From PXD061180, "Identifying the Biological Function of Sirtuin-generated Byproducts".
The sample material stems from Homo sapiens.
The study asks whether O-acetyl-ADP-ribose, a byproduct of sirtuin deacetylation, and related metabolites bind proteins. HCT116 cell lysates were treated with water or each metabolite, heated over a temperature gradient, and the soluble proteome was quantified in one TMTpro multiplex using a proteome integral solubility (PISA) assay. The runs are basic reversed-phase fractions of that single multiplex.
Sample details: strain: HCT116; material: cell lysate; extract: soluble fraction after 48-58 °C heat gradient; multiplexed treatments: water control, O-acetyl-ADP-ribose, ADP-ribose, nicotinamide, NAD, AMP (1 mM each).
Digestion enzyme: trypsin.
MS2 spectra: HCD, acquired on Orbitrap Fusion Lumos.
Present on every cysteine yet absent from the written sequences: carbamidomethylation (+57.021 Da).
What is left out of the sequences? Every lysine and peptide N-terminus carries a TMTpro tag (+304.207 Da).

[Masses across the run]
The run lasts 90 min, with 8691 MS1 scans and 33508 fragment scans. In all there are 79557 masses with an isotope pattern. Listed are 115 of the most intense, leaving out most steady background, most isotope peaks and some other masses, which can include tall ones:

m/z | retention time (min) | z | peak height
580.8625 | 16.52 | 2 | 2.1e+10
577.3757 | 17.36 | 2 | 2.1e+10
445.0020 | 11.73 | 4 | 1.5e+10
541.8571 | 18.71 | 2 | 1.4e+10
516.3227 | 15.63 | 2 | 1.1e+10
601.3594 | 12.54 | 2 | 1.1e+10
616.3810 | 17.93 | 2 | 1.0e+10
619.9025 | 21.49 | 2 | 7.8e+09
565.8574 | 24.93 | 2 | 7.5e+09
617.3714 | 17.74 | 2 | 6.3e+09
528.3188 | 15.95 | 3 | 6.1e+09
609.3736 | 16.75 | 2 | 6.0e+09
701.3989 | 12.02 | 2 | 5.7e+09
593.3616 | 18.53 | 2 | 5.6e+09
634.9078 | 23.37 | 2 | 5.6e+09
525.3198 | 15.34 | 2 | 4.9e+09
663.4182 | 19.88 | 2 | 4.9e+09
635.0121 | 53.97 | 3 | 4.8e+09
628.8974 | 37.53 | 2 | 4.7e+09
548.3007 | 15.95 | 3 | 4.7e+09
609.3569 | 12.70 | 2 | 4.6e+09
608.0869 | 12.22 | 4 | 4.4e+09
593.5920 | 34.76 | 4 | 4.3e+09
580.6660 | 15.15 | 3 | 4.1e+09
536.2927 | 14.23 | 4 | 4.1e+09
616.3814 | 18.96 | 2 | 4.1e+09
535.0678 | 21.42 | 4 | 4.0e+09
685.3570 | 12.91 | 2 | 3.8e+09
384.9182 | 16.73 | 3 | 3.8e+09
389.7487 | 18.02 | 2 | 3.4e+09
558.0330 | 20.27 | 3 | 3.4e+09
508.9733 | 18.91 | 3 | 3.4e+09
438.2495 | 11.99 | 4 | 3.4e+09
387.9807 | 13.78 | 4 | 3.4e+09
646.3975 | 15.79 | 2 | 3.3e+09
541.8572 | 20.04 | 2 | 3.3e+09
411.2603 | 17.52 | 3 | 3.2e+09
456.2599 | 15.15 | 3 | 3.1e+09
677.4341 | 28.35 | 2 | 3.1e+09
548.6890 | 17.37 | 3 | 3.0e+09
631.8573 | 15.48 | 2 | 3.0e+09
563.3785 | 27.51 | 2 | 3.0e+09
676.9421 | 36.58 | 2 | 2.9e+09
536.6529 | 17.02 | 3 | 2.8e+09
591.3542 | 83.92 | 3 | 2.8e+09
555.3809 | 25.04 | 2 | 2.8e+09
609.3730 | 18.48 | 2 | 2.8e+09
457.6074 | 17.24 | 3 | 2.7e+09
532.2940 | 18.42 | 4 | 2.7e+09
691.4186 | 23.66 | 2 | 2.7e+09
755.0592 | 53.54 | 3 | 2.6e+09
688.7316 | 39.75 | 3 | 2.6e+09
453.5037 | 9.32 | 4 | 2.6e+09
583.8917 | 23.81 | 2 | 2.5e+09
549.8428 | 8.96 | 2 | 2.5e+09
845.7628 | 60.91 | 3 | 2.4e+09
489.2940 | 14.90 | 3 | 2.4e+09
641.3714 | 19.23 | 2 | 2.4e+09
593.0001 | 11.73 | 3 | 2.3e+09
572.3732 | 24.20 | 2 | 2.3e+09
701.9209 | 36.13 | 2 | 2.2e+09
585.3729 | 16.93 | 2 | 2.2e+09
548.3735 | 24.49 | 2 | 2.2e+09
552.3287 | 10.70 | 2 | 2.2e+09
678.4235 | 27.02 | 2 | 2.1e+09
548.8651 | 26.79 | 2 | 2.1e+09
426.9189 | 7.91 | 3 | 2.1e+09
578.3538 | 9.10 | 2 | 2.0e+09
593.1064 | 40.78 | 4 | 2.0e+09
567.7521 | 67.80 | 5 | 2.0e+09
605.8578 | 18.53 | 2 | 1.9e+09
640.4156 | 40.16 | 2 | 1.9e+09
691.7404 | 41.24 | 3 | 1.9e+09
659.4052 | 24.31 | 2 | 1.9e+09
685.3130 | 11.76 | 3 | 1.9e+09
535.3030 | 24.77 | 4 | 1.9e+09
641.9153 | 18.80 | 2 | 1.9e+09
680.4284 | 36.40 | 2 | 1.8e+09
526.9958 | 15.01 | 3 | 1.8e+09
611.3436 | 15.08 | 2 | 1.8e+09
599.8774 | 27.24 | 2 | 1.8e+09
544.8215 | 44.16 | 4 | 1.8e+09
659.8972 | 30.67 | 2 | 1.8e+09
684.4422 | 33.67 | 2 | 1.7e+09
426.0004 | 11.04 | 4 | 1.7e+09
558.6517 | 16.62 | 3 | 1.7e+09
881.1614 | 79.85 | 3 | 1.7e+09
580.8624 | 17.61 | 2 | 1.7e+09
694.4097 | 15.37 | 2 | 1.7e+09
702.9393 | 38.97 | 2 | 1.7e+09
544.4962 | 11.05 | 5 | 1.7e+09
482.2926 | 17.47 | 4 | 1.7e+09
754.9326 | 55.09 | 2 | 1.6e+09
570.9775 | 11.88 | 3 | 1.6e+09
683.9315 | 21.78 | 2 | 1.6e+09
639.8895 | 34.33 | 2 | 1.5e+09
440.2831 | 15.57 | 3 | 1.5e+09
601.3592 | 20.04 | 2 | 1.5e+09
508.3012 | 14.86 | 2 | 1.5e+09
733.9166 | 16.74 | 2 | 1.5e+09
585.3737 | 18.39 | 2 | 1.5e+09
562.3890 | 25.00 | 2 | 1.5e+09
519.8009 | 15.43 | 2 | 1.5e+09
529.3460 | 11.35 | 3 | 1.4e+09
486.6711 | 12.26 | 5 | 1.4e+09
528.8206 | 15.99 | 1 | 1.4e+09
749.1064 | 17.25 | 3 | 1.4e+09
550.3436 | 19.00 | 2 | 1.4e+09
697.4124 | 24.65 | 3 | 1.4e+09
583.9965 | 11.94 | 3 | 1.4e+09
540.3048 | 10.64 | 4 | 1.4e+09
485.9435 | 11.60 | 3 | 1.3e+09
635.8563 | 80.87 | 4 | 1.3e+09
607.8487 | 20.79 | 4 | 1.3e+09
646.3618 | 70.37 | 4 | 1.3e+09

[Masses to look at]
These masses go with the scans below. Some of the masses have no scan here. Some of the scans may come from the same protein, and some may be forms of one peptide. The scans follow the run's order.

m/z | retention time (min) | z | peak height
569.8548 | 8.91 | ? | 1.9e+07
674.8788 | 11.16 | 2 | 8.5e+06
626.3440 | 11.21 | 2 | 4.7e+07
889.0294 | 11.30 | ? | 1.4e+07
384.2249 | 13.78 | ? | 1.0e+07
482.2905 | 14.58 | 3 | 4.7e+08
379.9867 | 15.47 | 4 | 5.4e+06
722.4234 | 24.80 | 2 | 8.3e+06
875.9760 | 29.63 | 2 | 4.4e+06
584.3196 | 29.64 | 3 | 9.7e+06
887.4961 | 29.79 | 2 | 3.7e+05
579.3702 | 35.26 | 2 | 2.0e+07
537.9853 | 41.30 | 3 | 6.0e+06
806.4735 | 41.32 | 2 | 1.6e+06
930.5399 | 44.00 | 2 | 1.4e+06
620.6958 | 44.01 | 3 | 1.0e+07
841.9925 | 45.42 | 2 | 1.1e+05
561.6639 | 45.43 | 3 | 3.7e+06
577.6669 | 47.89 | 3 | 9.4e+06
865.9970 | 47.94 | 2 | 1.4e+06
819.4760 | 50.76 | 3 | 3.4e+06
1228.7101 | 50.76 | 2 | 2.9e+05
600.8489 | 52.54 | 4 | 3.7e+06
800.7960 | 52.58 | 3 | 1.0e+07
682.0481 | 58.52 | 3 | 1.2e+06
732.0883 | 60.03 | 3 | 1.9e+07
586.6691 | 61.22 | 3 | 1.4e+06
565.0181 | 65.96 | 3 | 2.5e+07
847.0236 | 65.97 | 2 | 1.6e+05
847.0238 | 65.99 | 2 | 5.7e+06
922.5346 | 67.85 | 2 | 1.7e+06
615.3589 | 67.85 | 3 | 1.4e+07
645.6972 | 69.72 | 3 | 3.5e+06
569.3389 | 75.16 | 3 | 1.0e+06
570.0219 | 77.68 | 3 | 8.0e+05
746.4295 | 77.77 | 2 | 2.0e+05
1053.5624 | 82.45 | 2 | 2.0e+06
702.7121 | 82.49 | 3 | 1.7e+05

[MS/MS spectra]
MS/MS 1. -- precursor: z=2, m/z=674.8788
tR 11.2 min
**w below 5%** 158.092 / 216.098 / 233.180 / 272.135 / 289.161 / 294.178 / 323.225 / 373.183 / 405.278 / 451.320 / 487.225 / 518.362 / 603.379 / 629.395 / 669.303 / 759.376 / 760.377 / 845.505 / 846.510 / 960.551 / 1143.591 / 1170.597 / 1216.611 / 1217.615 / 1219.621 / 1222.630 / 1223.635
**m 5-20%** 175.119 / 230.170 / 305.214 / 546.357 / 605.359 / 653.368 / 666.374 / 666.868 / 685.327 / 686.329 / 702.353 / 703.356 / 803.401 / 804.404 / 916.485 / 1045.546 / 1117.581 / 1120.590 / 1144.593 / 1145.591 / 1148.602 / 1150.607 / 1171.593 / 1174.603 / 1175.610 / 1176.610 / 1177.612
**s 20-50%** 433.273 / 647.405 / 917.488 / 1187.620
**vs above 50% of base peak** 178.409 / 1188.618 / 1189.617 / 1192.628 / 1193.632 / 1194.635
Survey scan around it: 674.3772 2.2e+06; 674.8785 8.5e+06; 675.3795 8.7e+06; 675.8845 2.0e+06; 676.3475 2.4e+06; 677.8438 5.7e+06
Fragment assignments:
mz,ion
175.119,y1
289.161,y2
702.353,y6
803.401,y7
916.485,y8
433.273,b1
546.357,b2
647.405,b3
845.505,b5
158.092,y1-NH3
272.135,y2-NH3
373.183,y3-NH3
487.225,y4-NH3
685.327,y6-NH3
629.395,b3-H2O
405.278,a1
518.362,a2
305.214,cleaved tag
Best hit: QLTPTNTNR
How sure: 0.99

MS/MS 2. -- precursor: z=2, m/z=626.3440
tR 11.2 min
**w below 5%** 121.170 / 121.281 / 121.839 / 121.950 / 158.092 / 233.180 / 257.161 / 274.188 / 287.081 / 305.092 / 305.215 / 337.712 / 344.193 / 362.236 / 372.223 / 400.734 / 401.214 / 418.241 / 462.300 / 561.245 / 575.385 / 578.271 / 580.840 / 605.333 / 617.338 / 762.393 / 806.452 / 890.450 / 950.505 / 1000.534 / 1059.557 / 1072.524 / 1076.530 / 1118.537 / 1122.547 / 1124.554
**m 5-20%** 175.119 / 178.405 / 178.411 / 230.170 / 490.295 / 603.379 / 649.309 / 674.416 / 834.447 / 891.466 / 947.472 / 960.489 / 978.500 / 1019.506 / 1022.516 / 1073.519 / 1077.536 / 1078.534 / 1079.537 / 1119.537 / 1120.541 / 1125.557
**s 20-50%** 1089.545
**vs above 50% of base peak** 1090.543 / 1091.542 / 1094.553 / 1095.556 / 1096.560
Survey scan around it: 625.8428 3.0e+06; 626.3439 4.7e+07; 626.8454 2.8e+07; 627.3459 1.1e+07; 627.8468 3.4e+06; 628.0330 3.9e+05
Fragment assignments:
mz,ion
175.119,y1
274.188,y2
418.241,y4
578.271,y5
649.309,y6
762.393,y7
890.450,y8
362.236,b1
490.295,b2
603.379,b3
674.416,b4
834.447,b5
891.466,b6
978.500,b7
158.092,y1-NH3
257.161,y2-NH3
344.193,y3-NH3
401.214,y4-NH3
561.245,y5-NH3
960.489,b7-H2O
1059.557,b8-H2O
462.300,a2
575.385,a3
806.452,a5
950.505,a7
617.338,p-H2O++
305.215,cleaved tag
Best hit: GQLACGSVR
How sure: 0.99

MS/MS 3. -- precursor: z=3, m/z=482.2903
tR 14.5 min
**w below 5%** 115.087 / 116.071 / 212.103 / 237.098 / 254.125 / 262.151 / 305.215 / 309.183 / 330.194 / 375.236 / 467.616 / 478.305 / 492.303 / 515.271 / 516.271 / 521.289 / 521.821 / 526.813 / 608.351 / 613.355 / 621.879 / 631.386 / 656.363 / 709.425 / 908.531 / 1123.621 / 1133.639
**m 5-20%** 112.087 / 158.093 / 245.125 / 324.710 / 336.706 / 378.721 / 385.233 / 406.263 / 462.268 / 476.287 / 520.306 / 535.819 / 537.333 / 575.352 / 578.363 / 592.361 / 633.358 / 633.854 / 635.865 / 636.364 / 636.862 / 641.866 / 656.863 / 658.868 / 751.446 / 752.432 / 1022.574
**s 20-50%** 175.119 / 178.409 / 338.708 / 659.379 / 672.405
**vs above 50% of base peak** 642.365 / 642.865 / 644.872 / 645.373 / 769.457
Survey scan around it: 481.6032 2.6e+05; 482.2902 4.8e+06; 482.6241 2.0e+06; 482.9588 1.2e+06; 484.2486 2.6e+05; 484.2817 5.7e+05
Fragment assignments:
mz,ion
175.119,y1
262.151,y2
375.236,y3
462.268,y4
575.352,y5
672.405,y6
336.706,y6++
769.457,y7
385.233,y7++
406.263,b1
520.306,b2
338.708,b3++
492.303,b6++
535.819,b7++
592.361,b8++
158.093,y1-NH3
245.125,y2-NH3
751.446,y7-H2O
752.432,y7-NH3
908.531,y8-NH3
1022.574,y9-NH3
659.379,b3-NH3
330.194,b3-NH3++
378.721,b4-NH3++
526.813,b7-H2O++
476.287,p-H2O+++
112.087,imm. R-NH3
305.215,cleaved tag
Best hit: TNRPPLSLSR
How sure: 0.99

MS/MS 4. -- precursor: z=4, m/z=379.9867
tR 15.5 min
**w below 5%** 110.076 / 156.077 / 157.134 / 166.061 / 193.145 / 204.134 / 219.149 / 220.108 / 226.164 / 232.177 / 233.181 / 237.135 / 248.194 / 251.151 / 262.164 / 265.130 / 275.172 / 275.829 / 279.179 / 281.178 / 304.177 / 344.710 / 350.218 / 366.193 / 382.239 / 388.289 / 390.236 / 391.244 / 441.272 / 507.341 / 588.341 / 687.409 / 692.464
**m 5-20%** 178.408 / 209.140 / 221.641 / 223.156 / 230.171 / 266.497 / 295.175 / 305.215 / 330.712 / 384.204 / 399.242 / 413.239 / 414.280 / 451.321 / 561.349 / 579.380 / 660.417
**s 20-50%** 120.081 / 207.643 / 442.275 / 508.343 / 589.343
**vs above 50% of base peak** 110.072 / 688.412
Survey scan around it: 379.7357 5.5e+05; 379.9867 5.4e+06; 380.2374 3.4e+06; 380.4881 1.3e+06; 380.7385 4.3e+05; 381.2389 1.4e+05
Fragment assignments:
mz,ion
451.321,y1
226.164,y1++
508.343,y2
579.380,y3
692.464,y4
442.275,b1
221.641,b1++
589.343,b2
295.175,b2++
688.412,b3
344.710,b3++
413.239,b4++
275.829,b4+++
414.280,a1
561.349,a2
660.417,a3
209.140,int. VH-CO
223.156,int. HL-CO
237.135,int. VH
251.151,int. HL
350.218,int. VHL
384.204,int. FVH
110.072,imm. H
120.081,imm. F
305.215,cleaved tag
Best hit: HFVHLAGK
How sure: 0.99

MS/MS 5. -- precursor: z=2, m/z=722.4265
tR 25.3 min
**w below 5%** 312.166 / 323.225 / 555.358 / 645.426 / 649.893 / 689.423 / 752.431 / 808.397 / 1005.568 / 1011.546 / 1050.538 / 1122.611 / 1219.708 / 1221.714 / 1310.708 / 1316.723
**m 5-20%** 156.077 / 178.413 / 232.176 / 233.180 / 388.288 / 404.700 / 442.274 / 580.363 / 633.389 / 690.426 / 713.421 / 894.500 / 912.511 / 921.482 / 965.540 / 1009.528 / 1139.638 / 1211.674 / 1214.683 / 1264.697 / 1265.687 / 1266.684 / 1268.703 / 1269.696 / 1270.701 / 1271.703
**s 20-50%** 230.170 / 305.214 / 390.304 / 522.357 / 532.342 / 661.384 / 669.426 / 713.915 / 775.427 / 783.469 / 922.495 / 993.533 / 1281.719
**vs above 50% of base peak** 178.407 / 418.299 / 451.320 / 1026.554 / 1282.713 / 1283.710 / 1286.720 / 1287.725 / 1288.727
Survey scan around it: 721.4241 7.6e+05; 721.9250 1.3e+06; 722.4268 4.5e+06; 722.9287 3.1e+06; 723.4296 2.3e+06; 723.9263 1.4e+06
Fragment assignments:
mz,ion
451.320,y1
522.357,y2
669.426,y3
783.469,y4
912.511,y5
1026.554,y6
418.299,b1
532.342,b2
661.384,b3
775.427,b4
922.495,b5
993.533,b6
894.500,y5-H2O
1009.528,y6-NH3
390.304,a1
633.389,a3
965.540,a6
713.421,p-H2O++
713.915,p-NH3++
305.214,cleaved tag
Best hit: INENFAK
How sure: 0.99

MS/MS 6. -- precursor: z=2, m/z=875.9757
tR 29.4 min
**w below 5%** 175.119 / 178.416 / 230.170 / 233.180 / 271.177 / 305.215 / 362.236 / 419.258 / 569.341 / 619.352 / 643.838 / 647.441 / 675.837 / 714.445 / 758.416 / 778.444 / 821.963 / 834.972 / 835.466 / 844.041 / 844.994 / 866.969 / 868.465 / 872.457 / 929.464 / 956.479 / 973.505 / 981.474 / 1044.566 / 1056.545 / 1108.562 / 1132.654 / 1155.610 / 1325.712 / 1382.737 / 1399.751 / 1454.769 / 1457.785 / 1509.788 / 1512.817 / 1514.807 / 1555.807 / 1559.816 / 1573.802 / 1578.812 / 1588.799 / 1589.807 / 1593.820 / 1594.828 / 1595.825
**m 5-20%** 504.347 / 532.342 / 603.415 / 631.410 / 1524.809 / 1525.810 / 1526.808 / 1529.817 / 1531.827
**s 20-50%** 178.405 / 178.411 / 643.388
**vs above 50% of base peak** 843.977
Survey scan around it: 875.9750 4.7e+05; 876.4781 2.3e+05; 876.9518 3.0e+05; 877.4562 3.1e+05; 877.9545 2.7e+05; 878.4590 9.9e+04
Fragment assignments:
mz,ion
175.119,y1
643.388,y6
758.416,y7
872.457,y8
973.505,y9
362.236,b1
419.258,b2
532.342,b3
631.410,b4
778.444,b5
1108.562,b8
271.177,y2-NH3
569.341,y5-NH3
956.479,y9-NH3
1056.545,y10-CH4SO
1155.610,y11-CH4SO
1325.712,y13-CH4SO
714.445,b5-CH4SO
1044.566,b8-CH4SO
1399.751,b12-CH4SO
1559.816,b13-NH3
504.347,a3
603.415,a4
843.977,p-CH4SO++
866.969,p-H2O++
305.215,cleaved tag
Best hit: GGIVM(ox)TNDGNAILR
How sure: 0.99

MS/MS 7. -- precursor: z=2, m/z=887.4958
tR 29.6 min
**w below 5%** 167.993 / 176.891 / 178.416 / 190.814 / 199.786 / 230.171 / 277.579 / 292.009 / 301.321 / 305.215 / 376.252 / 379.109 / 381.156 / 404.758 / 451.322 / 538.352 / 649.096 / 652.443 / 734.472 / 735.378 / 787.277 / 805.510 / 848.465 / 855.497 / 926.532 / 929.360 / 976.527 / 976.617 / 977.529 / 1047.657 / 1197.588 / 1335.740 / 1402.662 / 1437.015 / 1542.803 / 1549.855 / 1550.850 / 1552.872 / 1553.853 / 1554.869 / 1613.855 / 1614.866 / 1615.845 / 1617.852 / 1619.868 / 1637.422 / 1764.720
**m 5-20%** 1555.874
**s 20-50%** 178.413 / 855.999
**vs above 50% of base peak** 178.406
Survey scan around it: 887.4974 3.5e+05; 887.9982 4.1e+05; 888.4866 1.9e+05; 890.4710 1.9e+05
Fragment assignments:
mz,ion
451.322,y1
538.352,y2
926.532,y6
376.252,b1
735.378,b4
848.465,b5
976.527,b7
734.472,y4-CH4SO
805.510,y5-CH4SO
855.497,p-CH4SO++
305.215,cleaved tag
Best hit: ACQALGAM(ox)LSK
How sure: 0.90

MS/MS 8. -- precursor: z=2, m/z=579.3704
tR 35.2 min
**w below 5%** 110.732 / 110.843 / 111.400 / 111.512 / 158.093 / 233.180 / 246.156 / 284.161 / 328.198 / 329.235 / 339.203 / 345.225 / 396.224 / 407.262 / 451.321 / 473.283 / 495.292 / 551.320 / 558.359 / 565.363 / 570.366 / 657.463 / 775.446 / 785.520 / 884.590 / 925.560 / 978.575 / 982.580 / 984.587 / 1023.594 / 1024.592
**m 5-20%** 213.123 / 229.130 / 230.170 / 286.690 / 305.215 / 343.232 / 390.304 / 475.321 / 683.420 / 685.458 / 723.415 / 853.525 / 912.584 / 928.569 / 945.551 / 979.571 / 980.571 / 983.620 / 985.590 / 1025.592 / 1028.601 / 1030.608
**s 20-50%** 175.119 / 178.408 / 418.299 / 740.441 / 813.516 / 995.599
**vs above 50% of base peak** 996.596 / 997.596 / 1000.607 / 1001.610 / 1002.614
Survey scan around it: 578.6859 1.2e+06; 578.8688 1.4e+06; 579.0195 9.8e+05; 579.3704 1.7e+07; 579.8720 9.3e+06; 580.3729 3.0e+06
Fragment assignments:
mz,ion
175.119,y1
246.156,y2
345.225,y3
473.283,y4
683.420,y6
740.441,y7
418.299,b1
475.321,b2
685.458,b4
813.516,b5
912.584,b6
983.620,b7
158.093,y1-NH3
229.130,y2-NH3
328.198,y3-NH3
723.415,y7-NH3
390.304,a1
657.463,a4
785.520,a5
884.590,a6
570.366,p-H2O++
339.203,int. PLQ
396.224,int. GPLQ
305.215,cleaved tag
Best hit: LGPLQVAR
How sure: 0.99

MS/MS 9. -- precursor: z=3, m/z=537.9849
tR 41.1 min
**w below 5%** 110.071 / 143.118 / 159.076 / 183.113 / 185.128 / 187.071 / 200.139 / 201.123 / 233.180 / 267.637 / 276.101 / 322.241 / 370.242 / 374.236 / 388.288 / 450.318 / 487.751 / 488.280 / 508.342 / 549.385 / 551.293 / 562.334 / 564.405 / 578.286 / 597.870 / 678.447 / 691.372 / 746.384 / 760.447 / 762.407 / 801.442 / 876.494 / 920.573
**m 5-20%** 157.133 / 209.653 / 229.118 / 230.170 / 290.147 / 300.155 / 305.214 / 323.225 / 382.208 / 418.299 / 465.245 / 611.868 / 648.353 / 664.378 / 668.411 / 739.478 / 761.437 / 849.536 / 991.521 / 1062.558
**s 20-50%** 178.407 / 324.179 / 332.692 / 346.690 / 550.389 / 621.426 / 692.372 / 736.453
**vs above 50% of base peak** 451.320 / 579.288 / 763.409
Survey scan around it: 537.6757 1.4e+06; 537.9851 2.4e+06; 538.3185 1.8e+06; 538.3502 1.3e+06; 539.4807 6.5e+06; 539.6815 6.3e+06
Fragment assignments:
mz,ion
451.320,y1
550.389,y2
621.426,y3
736.453,y4
849.536,y5
920.573,y6
465.245,b1
579.288,b2
692.372,b3
763.409,b4
876.494,b5
991.521,b6
1062.558,b7
746.384,b4-NH3
551.293,a2
664.378,a3
157.133,int. IA-CO
159.076,int. DA-CO
185.128,int. IA
187.071,int. DA
201.123,int. LD-CO
229.118,int. LD
300.155,int. ALD
305.214,cleaved tag
Best hit: CNIALDAVK
How sure: 0.99

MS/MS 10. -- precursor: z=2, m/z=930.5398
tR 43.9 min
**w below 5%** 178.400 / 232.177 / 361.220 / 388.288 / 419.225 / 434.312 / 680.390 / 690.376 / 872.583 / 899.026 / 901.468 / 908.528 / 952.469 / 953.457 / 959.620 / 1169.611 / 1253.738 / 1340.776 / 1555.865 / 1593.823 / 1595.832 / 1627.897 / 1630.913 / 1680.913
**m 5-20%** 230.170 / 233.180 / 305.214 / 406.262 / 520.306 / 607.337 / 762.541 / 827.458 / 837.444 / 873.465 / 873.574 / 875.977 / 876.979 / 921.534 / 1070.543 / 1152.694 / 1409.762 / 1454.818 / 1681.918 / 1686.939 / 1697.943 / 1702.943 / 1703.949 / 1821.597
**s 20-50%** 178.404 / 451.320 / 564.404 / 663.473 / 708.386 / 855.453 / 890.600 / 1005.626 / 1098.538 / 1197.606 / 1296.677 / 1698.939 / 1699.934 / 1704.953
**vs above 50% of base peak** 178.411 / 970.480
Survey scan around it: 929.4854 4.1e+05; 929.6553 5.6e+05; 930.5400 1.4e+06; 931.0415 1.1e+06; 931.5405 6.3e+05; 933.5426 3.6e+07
Fragment assignments:
mz,ion
451.320,y1
564.404,y2
663.473,y3
762.541,y4
890.600,y5
1005.626,y6
1152.694,y7
1253.738,y8
1340.776,y9
1454.818,y10
406.262,b1
520.306,b2
607.337,b3
708.386,b4
855.453,b5
970.480,b6
1098.538,b7
1197.606,b8
1296.677,b9
1409.762,b10
873.574,y5-NH3
690.376,b4-H2O
837.444,b5-H2O
952.469,b6-H2O
953.457,b6-NH3
680.390,a4
827.458,a5
1070.543,a7
1169.611,a8
921.534,p-H2O++
305.214,cleaved tag
Best hit: TNSTFN(deam)QVVLK
How sure: 0.99

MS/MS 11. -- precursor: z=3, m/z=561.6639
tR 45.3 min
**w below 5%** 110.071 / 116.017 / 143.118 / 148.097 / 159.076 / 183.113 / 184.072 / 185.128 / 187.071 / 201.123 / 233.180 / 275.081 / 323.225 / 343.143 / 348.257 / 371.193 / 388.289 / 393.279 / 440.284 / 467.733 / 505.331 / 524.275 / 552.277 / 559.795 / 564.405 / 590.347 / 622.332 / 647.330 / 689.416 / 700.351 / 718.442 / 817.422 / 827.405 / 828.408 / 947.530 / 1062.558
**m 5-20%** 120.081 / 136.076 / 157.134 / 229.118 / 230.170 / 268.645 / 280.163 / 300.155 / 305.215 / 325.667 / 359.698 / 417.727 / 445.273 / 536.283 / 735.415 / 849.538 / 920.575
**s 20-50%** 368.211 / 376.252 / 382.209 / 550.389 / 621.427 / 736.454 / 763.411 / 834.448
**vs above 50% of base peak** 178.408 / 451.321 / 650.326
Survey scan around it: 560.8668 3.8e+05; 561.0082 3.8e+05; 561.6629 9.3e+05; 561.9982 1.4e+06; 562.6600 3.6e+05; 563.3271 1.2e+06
Against scan 9, the neutral mass is about 71.04 Da heavier. Shared peaks include scan 9's y1, y2, y3, y4, y5 and y6. Shifted by that mass: that scan's b1 to 536.283 (b2 here), b2 to 650.326 (b3 here), b3 to 763.411 (b4 here), b4 to 834.448 (b5 here), b5 to 947.530 (b6 here).
Fragment assignments:
mz,ion
451.321,y1
550.389,y2
621.427,y3
736.454,y4
849.538,y5
920.575,y6
376.252,b1
536.283,b2
650.326,b3
763.411,b4
834.448,b5
947.530,b6
1062.558,b7
718.442,y4-H2O
817.422,b5-NH3
348.257,a1
622.332,a3
735.415,a4
157.134,int. IA-CO
159.076,int. DA-CO
185.128,int. IA
187.071,int. DA
201.123,int. LD-CO
229.118,int. LD
275.081,int. CN
300.155,int. ALD
371.193,int. ALDA
305.215,cleaved tag
Best hit: ACNIALDAVK
How sure: 0.99

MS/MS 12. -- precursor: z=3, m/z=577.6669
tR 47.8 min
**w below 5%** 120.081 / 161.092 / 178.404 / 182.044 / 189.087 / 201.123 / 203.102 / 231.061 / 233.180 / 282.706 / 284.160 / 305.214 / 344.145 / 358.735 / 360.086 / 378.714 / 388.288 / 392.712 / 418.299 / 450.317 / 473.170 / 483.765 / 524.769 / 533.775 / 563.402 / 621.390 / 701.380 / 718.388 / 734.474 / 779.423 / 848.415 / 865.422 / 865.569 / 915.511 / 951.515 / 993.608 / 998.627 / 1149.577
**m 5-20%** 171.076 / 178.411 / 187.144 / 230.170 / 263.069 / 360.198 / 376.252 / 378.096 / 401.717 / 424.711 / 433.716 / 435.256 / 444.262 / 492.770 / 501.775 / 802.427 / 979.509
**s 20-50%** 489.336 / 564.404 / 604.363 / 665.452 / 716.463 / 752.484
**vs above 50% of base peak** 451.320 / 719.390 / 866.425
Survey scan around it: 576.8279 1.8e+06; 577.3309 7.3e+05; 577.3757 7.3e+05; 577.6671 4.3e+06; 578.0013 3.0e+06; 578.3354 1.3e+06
Fragment assignments:
mz,ion
451.320,y1
564.404,y2
282.706,y2++
665.452,y3
752.484,y4
865.569,y5
376.252,b1
489.336,b2
604.363,b3
719.390,b4
866.425,b5
979.509,b6
734.474,y4-H2O
701.380,b4-H2O
802.427,b5-CH4SO
848.415,b5-H2O
915.511,b6-CH4SO
1149.577,b8-H2O
951.515,a6
161.092,int. ST-CO
171.076,int. ST-H2O
189.087,int. ST
201.123,int. IS
231.061,int. DD
263.069,int. DM(ox)
344.145,int. LDD
378.096,int. DDM(ox)
305.214,cleaved tag
Best hit: ALDDM(ox)ISTLK
How sure: 0.99

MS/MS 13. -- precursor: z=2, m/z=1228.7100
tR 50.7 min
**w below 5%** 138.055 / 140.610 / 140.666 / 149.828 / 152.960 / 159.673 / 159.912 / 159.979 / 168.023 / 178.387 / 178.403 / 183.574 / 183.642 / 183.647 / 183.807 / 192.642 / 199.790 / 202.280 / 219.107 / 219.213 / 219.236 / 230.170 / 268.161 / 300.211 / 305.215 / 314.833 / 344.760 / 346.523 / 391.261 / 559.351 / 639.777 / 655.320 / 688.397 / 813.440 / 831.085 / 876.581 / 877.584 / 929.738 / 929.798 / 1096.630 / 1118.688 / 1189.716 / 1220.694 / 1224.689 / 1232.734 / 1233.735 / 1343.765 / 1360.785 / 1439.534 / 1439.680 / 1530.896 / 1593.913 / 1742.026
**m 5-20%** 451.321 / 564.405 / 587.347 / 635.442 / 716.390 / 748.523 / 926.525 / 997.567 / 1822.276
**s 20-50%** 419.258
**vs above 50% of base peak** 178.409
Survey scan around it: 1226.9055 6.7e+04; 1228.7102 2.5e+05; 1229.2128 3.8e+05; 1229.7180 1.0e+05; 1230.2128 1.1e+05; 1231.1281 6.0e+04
Fragment assignments:
mz,ion
451.321,y1
564.405,y2
635.442,y3
748.523,y4
876.581,y5
1118.688,y7
1232.734,y8
1360.785,y9
1530.896,y11
419.258,b1
587.347,b3
716.390,b4
813.440,b5
926.525,b6
997.567,b7
1096.630,b8
1224.689,b9
1343.765,y9-NH3
391.261,a1
559.351,a3
688.397,a4
305.215,cleaved tag
1233.735,y8 isotope
Best hit: NPAEPIAVQNNQQLALK
How sure: 0.99

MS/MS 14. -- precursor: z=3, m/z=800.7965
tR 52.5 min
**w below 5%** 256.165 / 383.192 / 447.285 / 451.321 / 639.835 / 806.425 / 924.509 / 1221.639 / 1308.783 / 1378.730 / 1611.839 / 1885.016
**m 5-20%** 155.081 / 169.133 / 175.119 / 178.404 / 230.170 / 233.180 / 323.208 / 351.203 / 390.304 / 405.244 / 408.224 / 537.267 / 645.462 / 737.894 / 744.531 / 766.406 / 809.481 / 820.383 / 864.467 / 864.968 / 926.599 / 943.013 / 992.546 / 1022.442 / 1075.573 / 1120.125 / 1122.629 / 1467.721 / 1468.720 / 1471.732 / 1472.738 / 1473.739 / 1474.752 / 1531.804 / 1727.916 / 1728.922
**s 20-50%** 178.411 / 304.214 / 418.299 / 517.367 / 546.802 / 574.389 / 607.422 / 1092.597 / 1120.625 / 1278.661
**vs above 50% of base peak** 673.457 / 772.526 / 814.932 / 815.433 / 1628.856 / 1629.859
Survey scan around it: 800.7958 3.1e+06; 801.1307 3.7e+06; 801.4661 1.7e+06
Fragment assignments:
mz,ion
175.119,y1
607.422,y2
304.214,y2++
809.481,y4
405.244,y4++
924.509,y5
1092.597,y7
546.802,y7++
1221.639,y8
1278.661,y9
639.835,y9++
737.894,y11++
1531.804,y12
766.406,y12++
1628.856,y13
814.932,y13++
1727.916,y14
864.467,y14++
418.299,b1
517.367,b2
574.389,b3
673.457,b4
772.526,b5
926.599,b7
1308.783,b11
1075.573,y7-NH3
1611.839,y13-NH3
806.425,y13-NH3++
390.304,a1
645.462,a4
744.531,a5
155.081,int. PG
256.165,int. VGV
351.203,int. VPGP
383.192,int. PVGE
408.224,int. PGPVG
537.267,int. PGPVGE
815.433,y13++ isotope
864.968,y14++ isotope
1629.859,y13 isotope
1728.922,y14 isotope
Best hit: LVGVVPGPVGEPADSDKR
How sure: 0.99

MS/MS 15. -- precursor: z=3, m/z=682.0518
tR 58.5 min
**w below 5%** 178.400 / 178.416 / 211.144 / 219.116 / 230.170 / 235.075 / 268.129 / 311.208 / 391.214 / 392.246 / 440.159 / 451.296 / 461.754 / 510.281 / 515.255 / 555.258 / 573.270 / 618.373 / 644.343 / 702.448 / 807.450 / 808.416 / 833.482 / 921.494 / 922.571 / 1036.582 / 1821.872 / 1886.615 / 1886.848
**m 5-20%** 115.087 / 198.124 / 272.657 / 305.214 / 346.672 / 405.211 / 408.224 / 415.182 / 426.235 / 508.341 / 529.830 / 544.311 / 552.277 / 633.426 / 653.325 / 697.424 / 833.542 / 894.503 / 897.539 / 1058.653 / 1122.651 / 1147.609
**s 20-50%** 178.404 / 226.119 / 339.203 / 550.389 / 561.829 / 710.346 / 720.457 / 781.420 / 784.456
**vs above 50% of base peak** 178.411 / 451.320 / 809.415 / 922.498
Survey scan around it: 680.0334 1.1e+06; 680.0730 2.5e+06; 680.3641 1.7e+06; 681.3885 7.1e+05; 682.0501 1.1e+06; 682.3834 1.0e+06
Fragment assignments:
mz,ion
451.320,y1
550.389,y2
697.424,y3
784.456,y4
897.539,y5
1122.651,y7
561.829,y7++
618.373,y8++
392.246,b1
552.277,b2
653.325,b3
710.346,b4
809.415,b5
922.498,b6
1147.609,b8
633.426,y3-CH4SO
720.457,y4-CH4SO
833.542,y5-CH4SO
1058.653,y7-CH4SO
529.830,y7-CH4SO++
781.420,a5
894.503,a6
198.124,int. PQ-CO
211.144,int. LP
226.119,int. PQ
235.075,int. SM(ox)
339.203,int. LPQ
426.235,int. PQLS
573.270,int. PQLSM(ox)
305.214,cleaved tag
Best hit: SCTGVLPQLSM(ox)VK
How sure: 0.99

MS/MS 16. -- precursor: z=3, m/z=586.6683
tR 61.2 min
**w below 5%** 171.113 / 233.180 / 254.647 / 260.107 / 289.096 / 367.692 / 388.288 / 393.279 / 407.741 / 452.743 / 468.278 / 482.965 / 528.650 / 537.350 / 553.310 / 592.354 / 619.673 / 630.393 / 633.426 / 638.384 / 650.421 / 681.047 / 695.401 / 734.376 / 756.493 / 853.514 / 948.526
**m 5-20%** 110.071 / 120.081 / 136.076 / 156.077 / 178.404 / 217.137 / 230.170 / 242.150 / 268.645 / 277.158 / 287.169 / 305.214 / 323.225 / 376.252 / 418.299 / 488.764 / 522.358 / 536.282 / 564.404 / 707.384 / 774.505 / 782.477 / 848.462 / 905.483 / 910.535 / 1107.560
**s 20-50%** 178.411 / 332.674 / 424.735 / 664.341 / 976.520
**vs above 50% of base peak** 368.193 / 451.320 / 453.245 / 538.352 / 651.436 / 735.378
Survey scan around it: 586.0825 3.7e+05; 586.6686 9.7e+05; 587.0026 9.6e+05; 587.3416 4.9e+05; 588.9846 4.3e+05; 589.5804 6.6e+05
Compared with scan 7, the neutral mass is about 15.99 Da lighter. The peaks in common include that scan's b1, b4, b5, b7, y1 and y2. Moved by the same mass: that scan's y6 to 910.535.
Fragment assignments:
mz,ion
451.320,y1
538.352,y2
651.436,y3
782.477,y4
853.514,y5
910.535,y6
376.252,b1
536.282,b2
664.341,b3
735.378,b4
848.462,b5
905.483,b6
976.520,b7
1107.560,b8
633.426,y3-H2O
707.384,a4
948.526,a7
171.113,int. LG
242.150,int. ALG
260.107,int. GAM
289.096,int. CQ
305.214,cleaved tag
Best hit: ACQALGAMLSK
How sure: 0.99

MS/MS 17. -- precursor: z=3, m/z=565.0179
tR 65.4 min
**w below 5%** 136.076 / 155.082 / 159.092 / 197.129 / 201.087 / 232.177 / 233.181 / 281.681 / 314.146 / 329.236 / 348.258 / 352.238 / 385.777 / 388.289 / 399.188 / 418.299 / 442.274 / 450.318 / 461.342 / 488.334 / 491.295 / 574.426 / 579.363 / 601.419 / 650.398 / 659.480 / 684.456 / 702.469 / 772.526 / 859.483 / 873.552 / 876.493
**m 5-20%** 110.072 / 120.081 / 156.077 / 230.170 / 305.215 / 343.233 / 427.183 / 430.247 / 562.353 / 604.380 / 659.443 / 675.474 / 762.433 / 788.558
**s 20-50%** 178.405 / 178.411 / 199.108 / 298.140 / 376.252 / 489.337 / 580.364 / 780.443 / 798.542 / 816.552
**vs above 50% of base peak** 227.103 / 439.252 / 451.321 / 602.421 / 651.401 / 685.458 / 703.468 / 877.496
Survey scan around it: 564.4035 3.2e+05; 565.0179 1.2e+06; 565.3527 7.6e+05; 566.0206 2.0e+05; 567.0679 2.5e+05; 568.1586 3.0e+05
Fragment assignments:
mz,ion
451.321,y1
580.364,y2
651.401,y3
780.443,y4
877.496,y5
439.252,y5++
376.252,b1
489.337,b2
602.421,b3
703.468,b4
816.552,b5
562.353,y2-H2O
281.681,y2-H2O++
762.433,y4-H2O
859.483,y5-H2O
430.247,y5-H2O++
650.398,y9-H2O++
685.458,b4-H2O
798.542,b5-H2O
348.258,a1
461.342,a2
574.426,a3
675.474,a4
788.558,a5
199.108,int. PE-CO
201.087,int. EA
227.103,int. PE
298.140,int. PEA
427.183,int. PEAE
305.215,cleaved tag
Best hit: ALLTIPEAEK
How sure: 0.99

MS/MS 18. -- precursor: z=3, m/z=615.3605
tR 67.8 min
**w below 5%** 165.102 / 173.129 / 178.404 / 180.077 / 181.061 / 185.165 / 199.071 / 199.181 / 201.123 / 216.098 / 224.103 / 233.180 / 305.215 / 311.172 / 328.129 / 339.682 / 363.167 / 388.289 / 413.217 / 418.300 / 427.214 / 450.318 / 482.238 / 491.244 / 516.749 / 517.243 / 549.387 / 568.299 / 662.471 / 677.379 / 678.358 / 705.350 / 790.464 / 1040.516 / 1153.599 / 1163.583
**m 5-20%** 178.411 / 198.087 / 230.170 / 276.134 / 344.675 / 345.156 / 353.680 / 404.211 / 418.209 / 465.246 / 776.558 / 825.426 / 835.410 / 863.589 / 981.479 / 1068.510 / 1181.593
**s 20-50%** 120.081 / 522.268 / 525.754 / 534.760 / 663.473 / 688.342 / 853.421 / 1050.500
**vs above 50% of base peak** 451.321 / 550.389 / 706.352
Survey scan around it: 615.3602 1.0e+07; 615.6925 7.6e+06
Fragment assignments:
mz,ion
451.321,y1
550.389,y2
663.473,y3
776.558,y4
863.589,y5
465.246,b1
522.268,b2
706.352,b4
853.421,b5
981.479,b6
1068.510,b7
1181.593,b8
688.342,b4-H2O
835.410,b5-H2O
1050.500,b7-H2O
1163.583,b8-H2O
678.358,a4
825.426,a5
1040.516,a7
1153.599,a8
173.129,int. SL-CO
198.087,int. QS-H2O
201.123,int. SL
216.098,int. QS
276.134,int. FQ
345.156,int. SFQ-H2O
363.167,int. SFQ
120.081,imm. F
305.215,cleaved tag
Best hit: CGPSFQSLIVK
How sure: 0.99

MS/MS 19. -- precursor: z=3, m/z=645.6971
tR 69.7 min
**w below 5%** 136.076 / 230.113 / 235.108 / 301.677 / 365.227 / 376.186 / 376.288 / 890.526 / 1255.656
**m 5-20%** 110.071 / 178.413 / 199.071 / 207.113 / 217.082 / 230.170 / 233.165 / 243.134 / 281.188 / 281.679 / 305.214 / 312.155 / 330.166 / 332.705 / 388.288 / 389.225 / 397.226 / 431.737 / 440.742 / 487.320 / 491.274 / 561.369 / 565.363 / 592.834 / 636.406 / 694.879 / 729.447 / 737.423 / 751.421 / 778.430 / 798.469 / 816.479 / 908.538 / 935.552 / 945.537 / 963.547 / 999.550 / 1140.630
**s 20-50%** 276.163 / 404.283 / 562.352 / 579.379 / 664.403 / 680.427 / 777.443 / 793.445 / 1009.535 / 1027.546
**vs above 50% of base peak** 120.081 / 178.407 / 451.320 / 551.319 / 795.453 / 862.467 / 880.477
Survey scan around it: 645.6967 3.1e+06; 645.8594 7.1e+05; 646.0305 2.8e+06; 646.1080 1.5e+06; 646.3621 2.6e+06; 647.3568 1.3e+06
Fragment assignments:
mz,ion
451.320,y1
579.379,y2
680.427,y3
795.453,y4
908.538,y5
404.283,b1
551.319,b2
664.403,b3
793.445,b4
880.477,b5
1027.546,b6
1140.630,b7
1255.656,b8
561.369,y2-H2O
562.352,y2-NH3
281.679,y2-NH3++
777.443,y4-H2O
778.430,y4-NH3
389.225,y4-H2O++
890.526,y5-H2O
487.320,b2-CH4SO
729.447,b4-CH4SO
816.479,b5-CH4SO
862.467,b5-H2O
963.547,b6-CH4SO
1009.535,b6-H2O
376.288,a1
636.406,a3
999.550,a6
199.071,int. ES-H2O
207.113,int. SF-CO
217.082,int. ES
230.113,int. TQ
235.108,int. SF
243.134,int. LE
312.155,int. LES-H2O
330.166,int. LES
376.186,int. FID
120.081,imm. F
305.214,cleaved tag
Best hit: VM(ox)LESFIDTQK
How sure: 0.99

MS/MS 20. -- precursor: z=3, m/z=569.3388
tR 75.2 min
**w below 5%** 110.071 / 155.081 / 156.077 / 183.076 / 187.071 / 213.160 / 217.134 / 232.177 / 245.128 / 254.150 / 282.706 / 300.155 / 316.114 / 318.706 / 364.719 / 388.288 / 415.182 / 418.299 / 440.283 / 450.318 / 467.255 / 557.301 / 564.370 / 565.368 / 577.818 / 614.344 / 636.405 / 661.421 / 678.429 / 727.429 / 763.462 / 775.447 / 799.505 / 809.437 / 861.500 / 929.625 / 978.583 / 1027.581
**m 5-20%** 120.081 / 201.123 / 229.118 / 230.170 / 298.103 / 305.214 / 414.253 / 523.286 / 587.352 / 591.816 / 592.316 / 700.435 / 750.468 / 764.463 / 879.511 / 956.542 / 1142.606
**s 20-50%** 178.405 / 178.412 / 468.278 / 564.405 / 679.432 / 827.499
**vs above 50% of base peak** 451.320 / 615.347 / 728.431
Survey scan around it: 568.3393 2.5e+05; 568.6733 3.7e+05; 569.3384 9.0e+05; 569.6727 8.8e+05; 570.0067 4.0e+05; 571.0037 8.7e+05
Fragment assignments:
mz,ion
451.320,y1
564.405,y2
282.706,y2++
679.432,y3
750.468,y4
879.511,y5
978.583,y6
468.278,b1
615.347,b2
728.431,b3
827.499,b4
956.542,b5
1027.581,b6
1142.606,b7
661.421,y3-H2O
861.500,y5-H2O
440.283,a1
587.352,a2
700.435,a3
799.505,a4
187.071,int. AD
201.123,int. VE-CO
213.160,int. IV
229.118,int. VE
298.103,int. EAD-H2O
300.155,int. VEA
316.114,int. EAD
415.182,int. VEAD
120.081,imm. F
305.214,cleaved tag
Best hit: YFIVEADIK
How sure: 0.99

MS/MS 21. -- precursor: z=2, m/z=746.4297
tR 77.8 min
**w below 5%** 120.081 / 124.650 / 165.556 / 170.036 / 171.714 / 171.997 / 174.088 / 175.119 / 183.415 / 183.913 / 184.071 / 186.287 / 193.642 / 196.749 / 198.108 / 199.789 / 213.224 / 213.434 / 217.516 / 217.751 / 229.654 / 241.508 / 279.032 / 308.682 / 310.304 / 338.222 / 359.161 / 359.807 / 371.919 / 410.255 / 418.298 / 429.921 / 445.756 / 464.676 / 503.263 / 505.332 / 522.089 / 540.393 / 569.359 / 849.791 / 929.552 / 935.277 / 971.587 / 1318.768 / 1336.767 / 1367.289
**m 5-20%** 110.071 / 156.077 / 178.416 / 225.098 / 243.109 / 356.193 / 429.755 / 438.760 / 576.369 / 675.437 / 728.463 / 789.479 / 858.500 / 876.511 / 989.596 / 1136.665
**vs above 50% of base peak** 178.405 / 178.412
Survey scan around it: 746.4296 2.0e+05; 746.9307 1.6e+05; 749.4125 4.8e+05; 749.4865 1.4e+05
Fragment assignments:
mz,ion
156.077,y1
243.109,y2
356.193,y3
503.263,y4
418.298,b1
505.332,b2
576.369,b3
675.437,b4
789.479,b5
876.511,b6
989.596,b7
1136.665,b8
225.098,y2-H2O
858.500,b6-H2O
971.587,b7-H2O
1318.768,b10-H2O
110.071,imm. H
120.081,imm. F
Best hit: LSAVNSIFLSH
How sure: 0.99

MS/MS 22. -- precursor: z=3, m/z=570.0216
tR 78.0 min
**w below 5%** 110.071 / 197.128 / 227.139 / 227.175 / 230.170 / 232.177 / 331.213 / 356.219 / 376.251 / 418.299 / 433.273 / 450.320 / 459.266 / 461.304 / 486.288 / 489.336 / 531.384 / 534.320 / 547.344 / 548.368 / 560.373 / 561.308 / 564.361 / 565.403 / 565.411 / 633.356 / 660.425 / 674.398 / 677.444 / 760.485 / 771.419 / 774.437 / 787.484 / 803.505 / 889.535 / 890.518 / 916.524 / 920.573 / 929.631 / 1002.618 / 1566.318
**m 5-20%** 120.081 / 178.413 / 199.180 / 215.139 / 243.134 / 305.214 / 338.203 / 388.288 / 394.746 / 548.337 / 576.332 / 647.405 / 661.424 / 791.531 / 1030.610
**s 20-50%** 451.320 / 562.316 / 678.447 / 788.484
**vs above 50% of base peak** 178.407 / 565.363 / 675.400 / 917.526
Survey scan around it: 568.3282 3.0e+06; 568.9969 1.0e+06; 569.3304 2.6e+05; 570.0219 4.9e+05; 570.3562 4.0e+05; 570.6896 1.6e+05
Fragment assignments:
mz,ion
451.320,y1
565.363,y2
678.447,y3
791.531,y4
920.573,y5
376.251,b1
433.273,b2
562.316,b3
675.400,b4
788.484,b5
917.526,b6
1030.610,b7
548.337,y2-NH3
661.424,y3-NH3
331.213,y3-NH3++
534.320,a3
647.405,a4
760.485,a5
889.535,a6
1002.618,a7
199.180,int. II-CO
215.139,int. EI-CO
227.175,int. II
243.134,int. EI
356.219,int. EII
305.214,cleaved tag
Best hit: AGEIIEIINK
How sure: 0.99

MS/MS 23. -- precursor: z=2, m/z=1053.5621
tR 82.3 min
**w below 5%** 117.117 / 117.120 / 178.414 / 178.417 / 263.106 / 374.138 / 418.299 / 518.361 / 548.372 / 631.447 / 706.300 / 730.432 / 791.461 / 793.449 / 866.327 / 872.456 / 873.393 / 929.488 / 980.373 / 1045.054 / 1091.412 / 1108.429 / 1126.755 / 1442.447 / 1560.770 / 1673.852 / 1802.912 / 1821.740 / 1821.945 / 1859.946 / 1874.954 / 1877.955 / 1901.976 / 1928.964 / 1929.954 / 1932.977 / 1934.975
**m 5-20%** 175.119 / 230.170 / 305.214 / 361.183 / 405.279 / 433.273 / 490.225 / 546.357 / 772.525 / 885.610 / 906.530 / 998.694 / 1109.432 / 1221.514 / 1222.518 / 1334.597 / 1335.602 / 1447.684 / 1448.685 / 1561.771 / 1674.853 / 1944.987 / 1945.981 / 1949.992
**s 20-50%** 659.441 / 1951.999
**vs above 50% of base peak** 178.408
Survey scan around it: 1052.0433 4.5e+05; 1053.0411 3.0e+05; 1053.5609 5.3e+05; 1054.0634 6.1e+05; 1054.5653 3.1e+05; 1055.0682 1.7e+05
Fragment assignments:
mz,ion
175.119,y1
361.183,y3
490.225,y4
706.300,y6
866.327,y7
980.373,y8
1108.429,y9
1221.514,y10
1334.597,y11
1447.684,y12
1560.770,y13
1673.852,y14
433.273,b1
546.357,b2
659.441,b3
772.525,b4
885.610,b5
998.694,b6
1126.755,b7
1091.412,y9-NH3
405.279,a1
518.361,a2
631.447,a3
1045.054,p-NH3++
305.214,cleaved tag
1109.432,y9 isotope
1222.518,y10 isotope
1335.602,y11 isotope
Best hit: QLLILLQNCTDEGER
How sure: 0.99

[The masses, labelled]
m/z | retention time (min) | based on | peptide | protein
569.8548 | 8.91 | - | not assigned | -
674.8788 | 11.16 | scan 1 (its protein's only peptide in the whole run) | QLTPTNTNR | SNX9 (rests on one peptide)
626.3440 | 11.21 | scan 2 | GQLACGSVR | CARS2
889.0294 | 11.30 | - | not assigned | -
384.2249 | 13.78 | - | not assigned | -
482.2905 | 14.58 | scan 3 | TNRPPLSLSR | RPL18
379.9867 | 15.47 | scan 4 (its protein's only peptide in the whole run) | HFVHLAGK | GMEB1 (rests on one peptide)
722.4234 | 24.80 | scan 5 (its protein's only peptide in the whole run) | INENFAK | SNW1 (rests on one peptide)
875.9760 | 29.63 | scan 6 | GGIVM(ox)TNDGNAILR | CCT3
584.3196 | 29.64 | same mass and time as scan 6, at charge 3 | GGIVM(ox)TNDGNAILR | CCT3
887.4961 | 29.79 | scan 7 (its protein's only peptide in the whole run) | ACQALGAM(ox)LSK | NELFCD (rests on one peptide)
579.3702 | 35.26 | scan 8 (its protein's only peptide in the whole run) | LGPLQVAR | ETFB (rests on one peptide)
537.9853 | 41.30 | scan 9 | CNIALDAVK | CCT3
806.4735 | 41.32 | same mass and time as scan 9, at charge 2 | CNIALDAVK | CCT3
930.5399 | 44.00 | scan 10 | TNSTFN(deam)QVVLK | RPL18
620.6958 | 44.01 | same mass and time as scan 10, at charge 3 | TNSTFN(deam)QVVLK | RPL18
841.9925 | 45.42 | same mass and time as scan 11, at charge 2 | ACNIALDAVK | CCT3
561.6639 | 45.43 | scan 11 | ACNIALDAVK | CCT3
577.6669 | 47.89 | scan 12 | ALDDM(ox)ISTLK | CCT3
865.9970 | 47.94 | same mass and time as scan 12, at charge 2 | ALDDM(ox)ISTLK | CCT3
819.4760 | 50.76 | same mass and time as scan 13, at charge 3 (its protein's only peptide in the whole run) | NPAEPIAVQNNQQLALK | INTS7 (rests on one peptide)
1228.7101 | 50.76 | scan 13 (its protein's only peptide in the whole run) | NPAEPIAVQNNQQLALK | INTS7 (rests on one peptide)
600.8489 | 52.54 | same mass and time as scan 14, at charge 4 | LVGVVPGPVGEPADSDKR | CARS2
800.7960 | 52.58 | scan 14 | LVGVVPGPVGEPADSDKR | CARS2
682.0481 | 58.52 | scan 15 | SCTGVLPQLSM(ox)VK | MCM2
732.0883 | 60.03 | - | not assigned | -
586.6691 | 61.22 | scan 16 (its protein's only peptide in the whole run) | ACQALGAMLSK | NELFCD (rests on one peptide)
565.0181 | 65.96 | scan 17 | ALLTIPEAEK | CAND1
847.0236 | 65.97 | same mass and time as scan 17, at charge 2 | ALLTIPEAEK | CAND1
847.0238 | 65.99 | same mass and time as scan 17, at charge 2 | ALLTIPEAEK | CAND1
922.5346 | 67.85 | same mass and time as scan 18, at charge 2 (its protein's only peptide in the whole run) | CGPSFQSLIVK | TOM1L1 (rests on one peptide)
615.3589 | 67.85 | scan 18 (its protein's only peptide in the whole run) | CGPSFQSLIVK | TOM1L1 (rests on one peptide)
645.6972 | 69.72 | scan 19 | VM(ox)LESFIDTQK | MCM2
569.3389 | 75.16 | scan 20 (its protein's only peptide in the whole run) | YFIVEADIK | SKA1 (rests on one peptide)
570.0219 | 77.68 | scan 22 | AGEIIEIINK | NME7
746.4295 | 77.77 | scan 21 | LSAVNSIFLSH | ADGRE5
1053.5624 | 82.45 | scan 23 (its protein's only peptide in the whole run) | QLLILLQNCTDEGER | POP5 (rests on one peptide)
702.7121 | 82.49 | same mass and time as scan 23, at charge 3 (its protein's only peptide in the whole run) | QLLILLQNCTDEGER | POP5 (rests on one peptide)

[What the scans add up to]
- Scans 2 and 14: 2 peptides of Probable cysteine--tRNA ligase, mitochondrial (CARS2, Q9HA77). These scans cover residues 207-224 and 383-391 of its 564 residues.
- Scans 3 and 10: 2 peptides of Large ribosomal subunit protein eL18 (RPL18, Q07020). These scans cover residues 39-49 and 56-65 of its 188 residues.
- Scans 6, 9, 11 and 12: 4 peptides of T-complex protein 1 subunit gamma (CCT3, P49368). These scans cover residues 55-68, 129-138 and 172-181 of its 545 residues.
- Scans 15 and 19: 2 peptides of DNA replication licensing factor MCM2 (MCM2, P49736). These scans cover residues 314-326 and 797-807 of its 904 residues.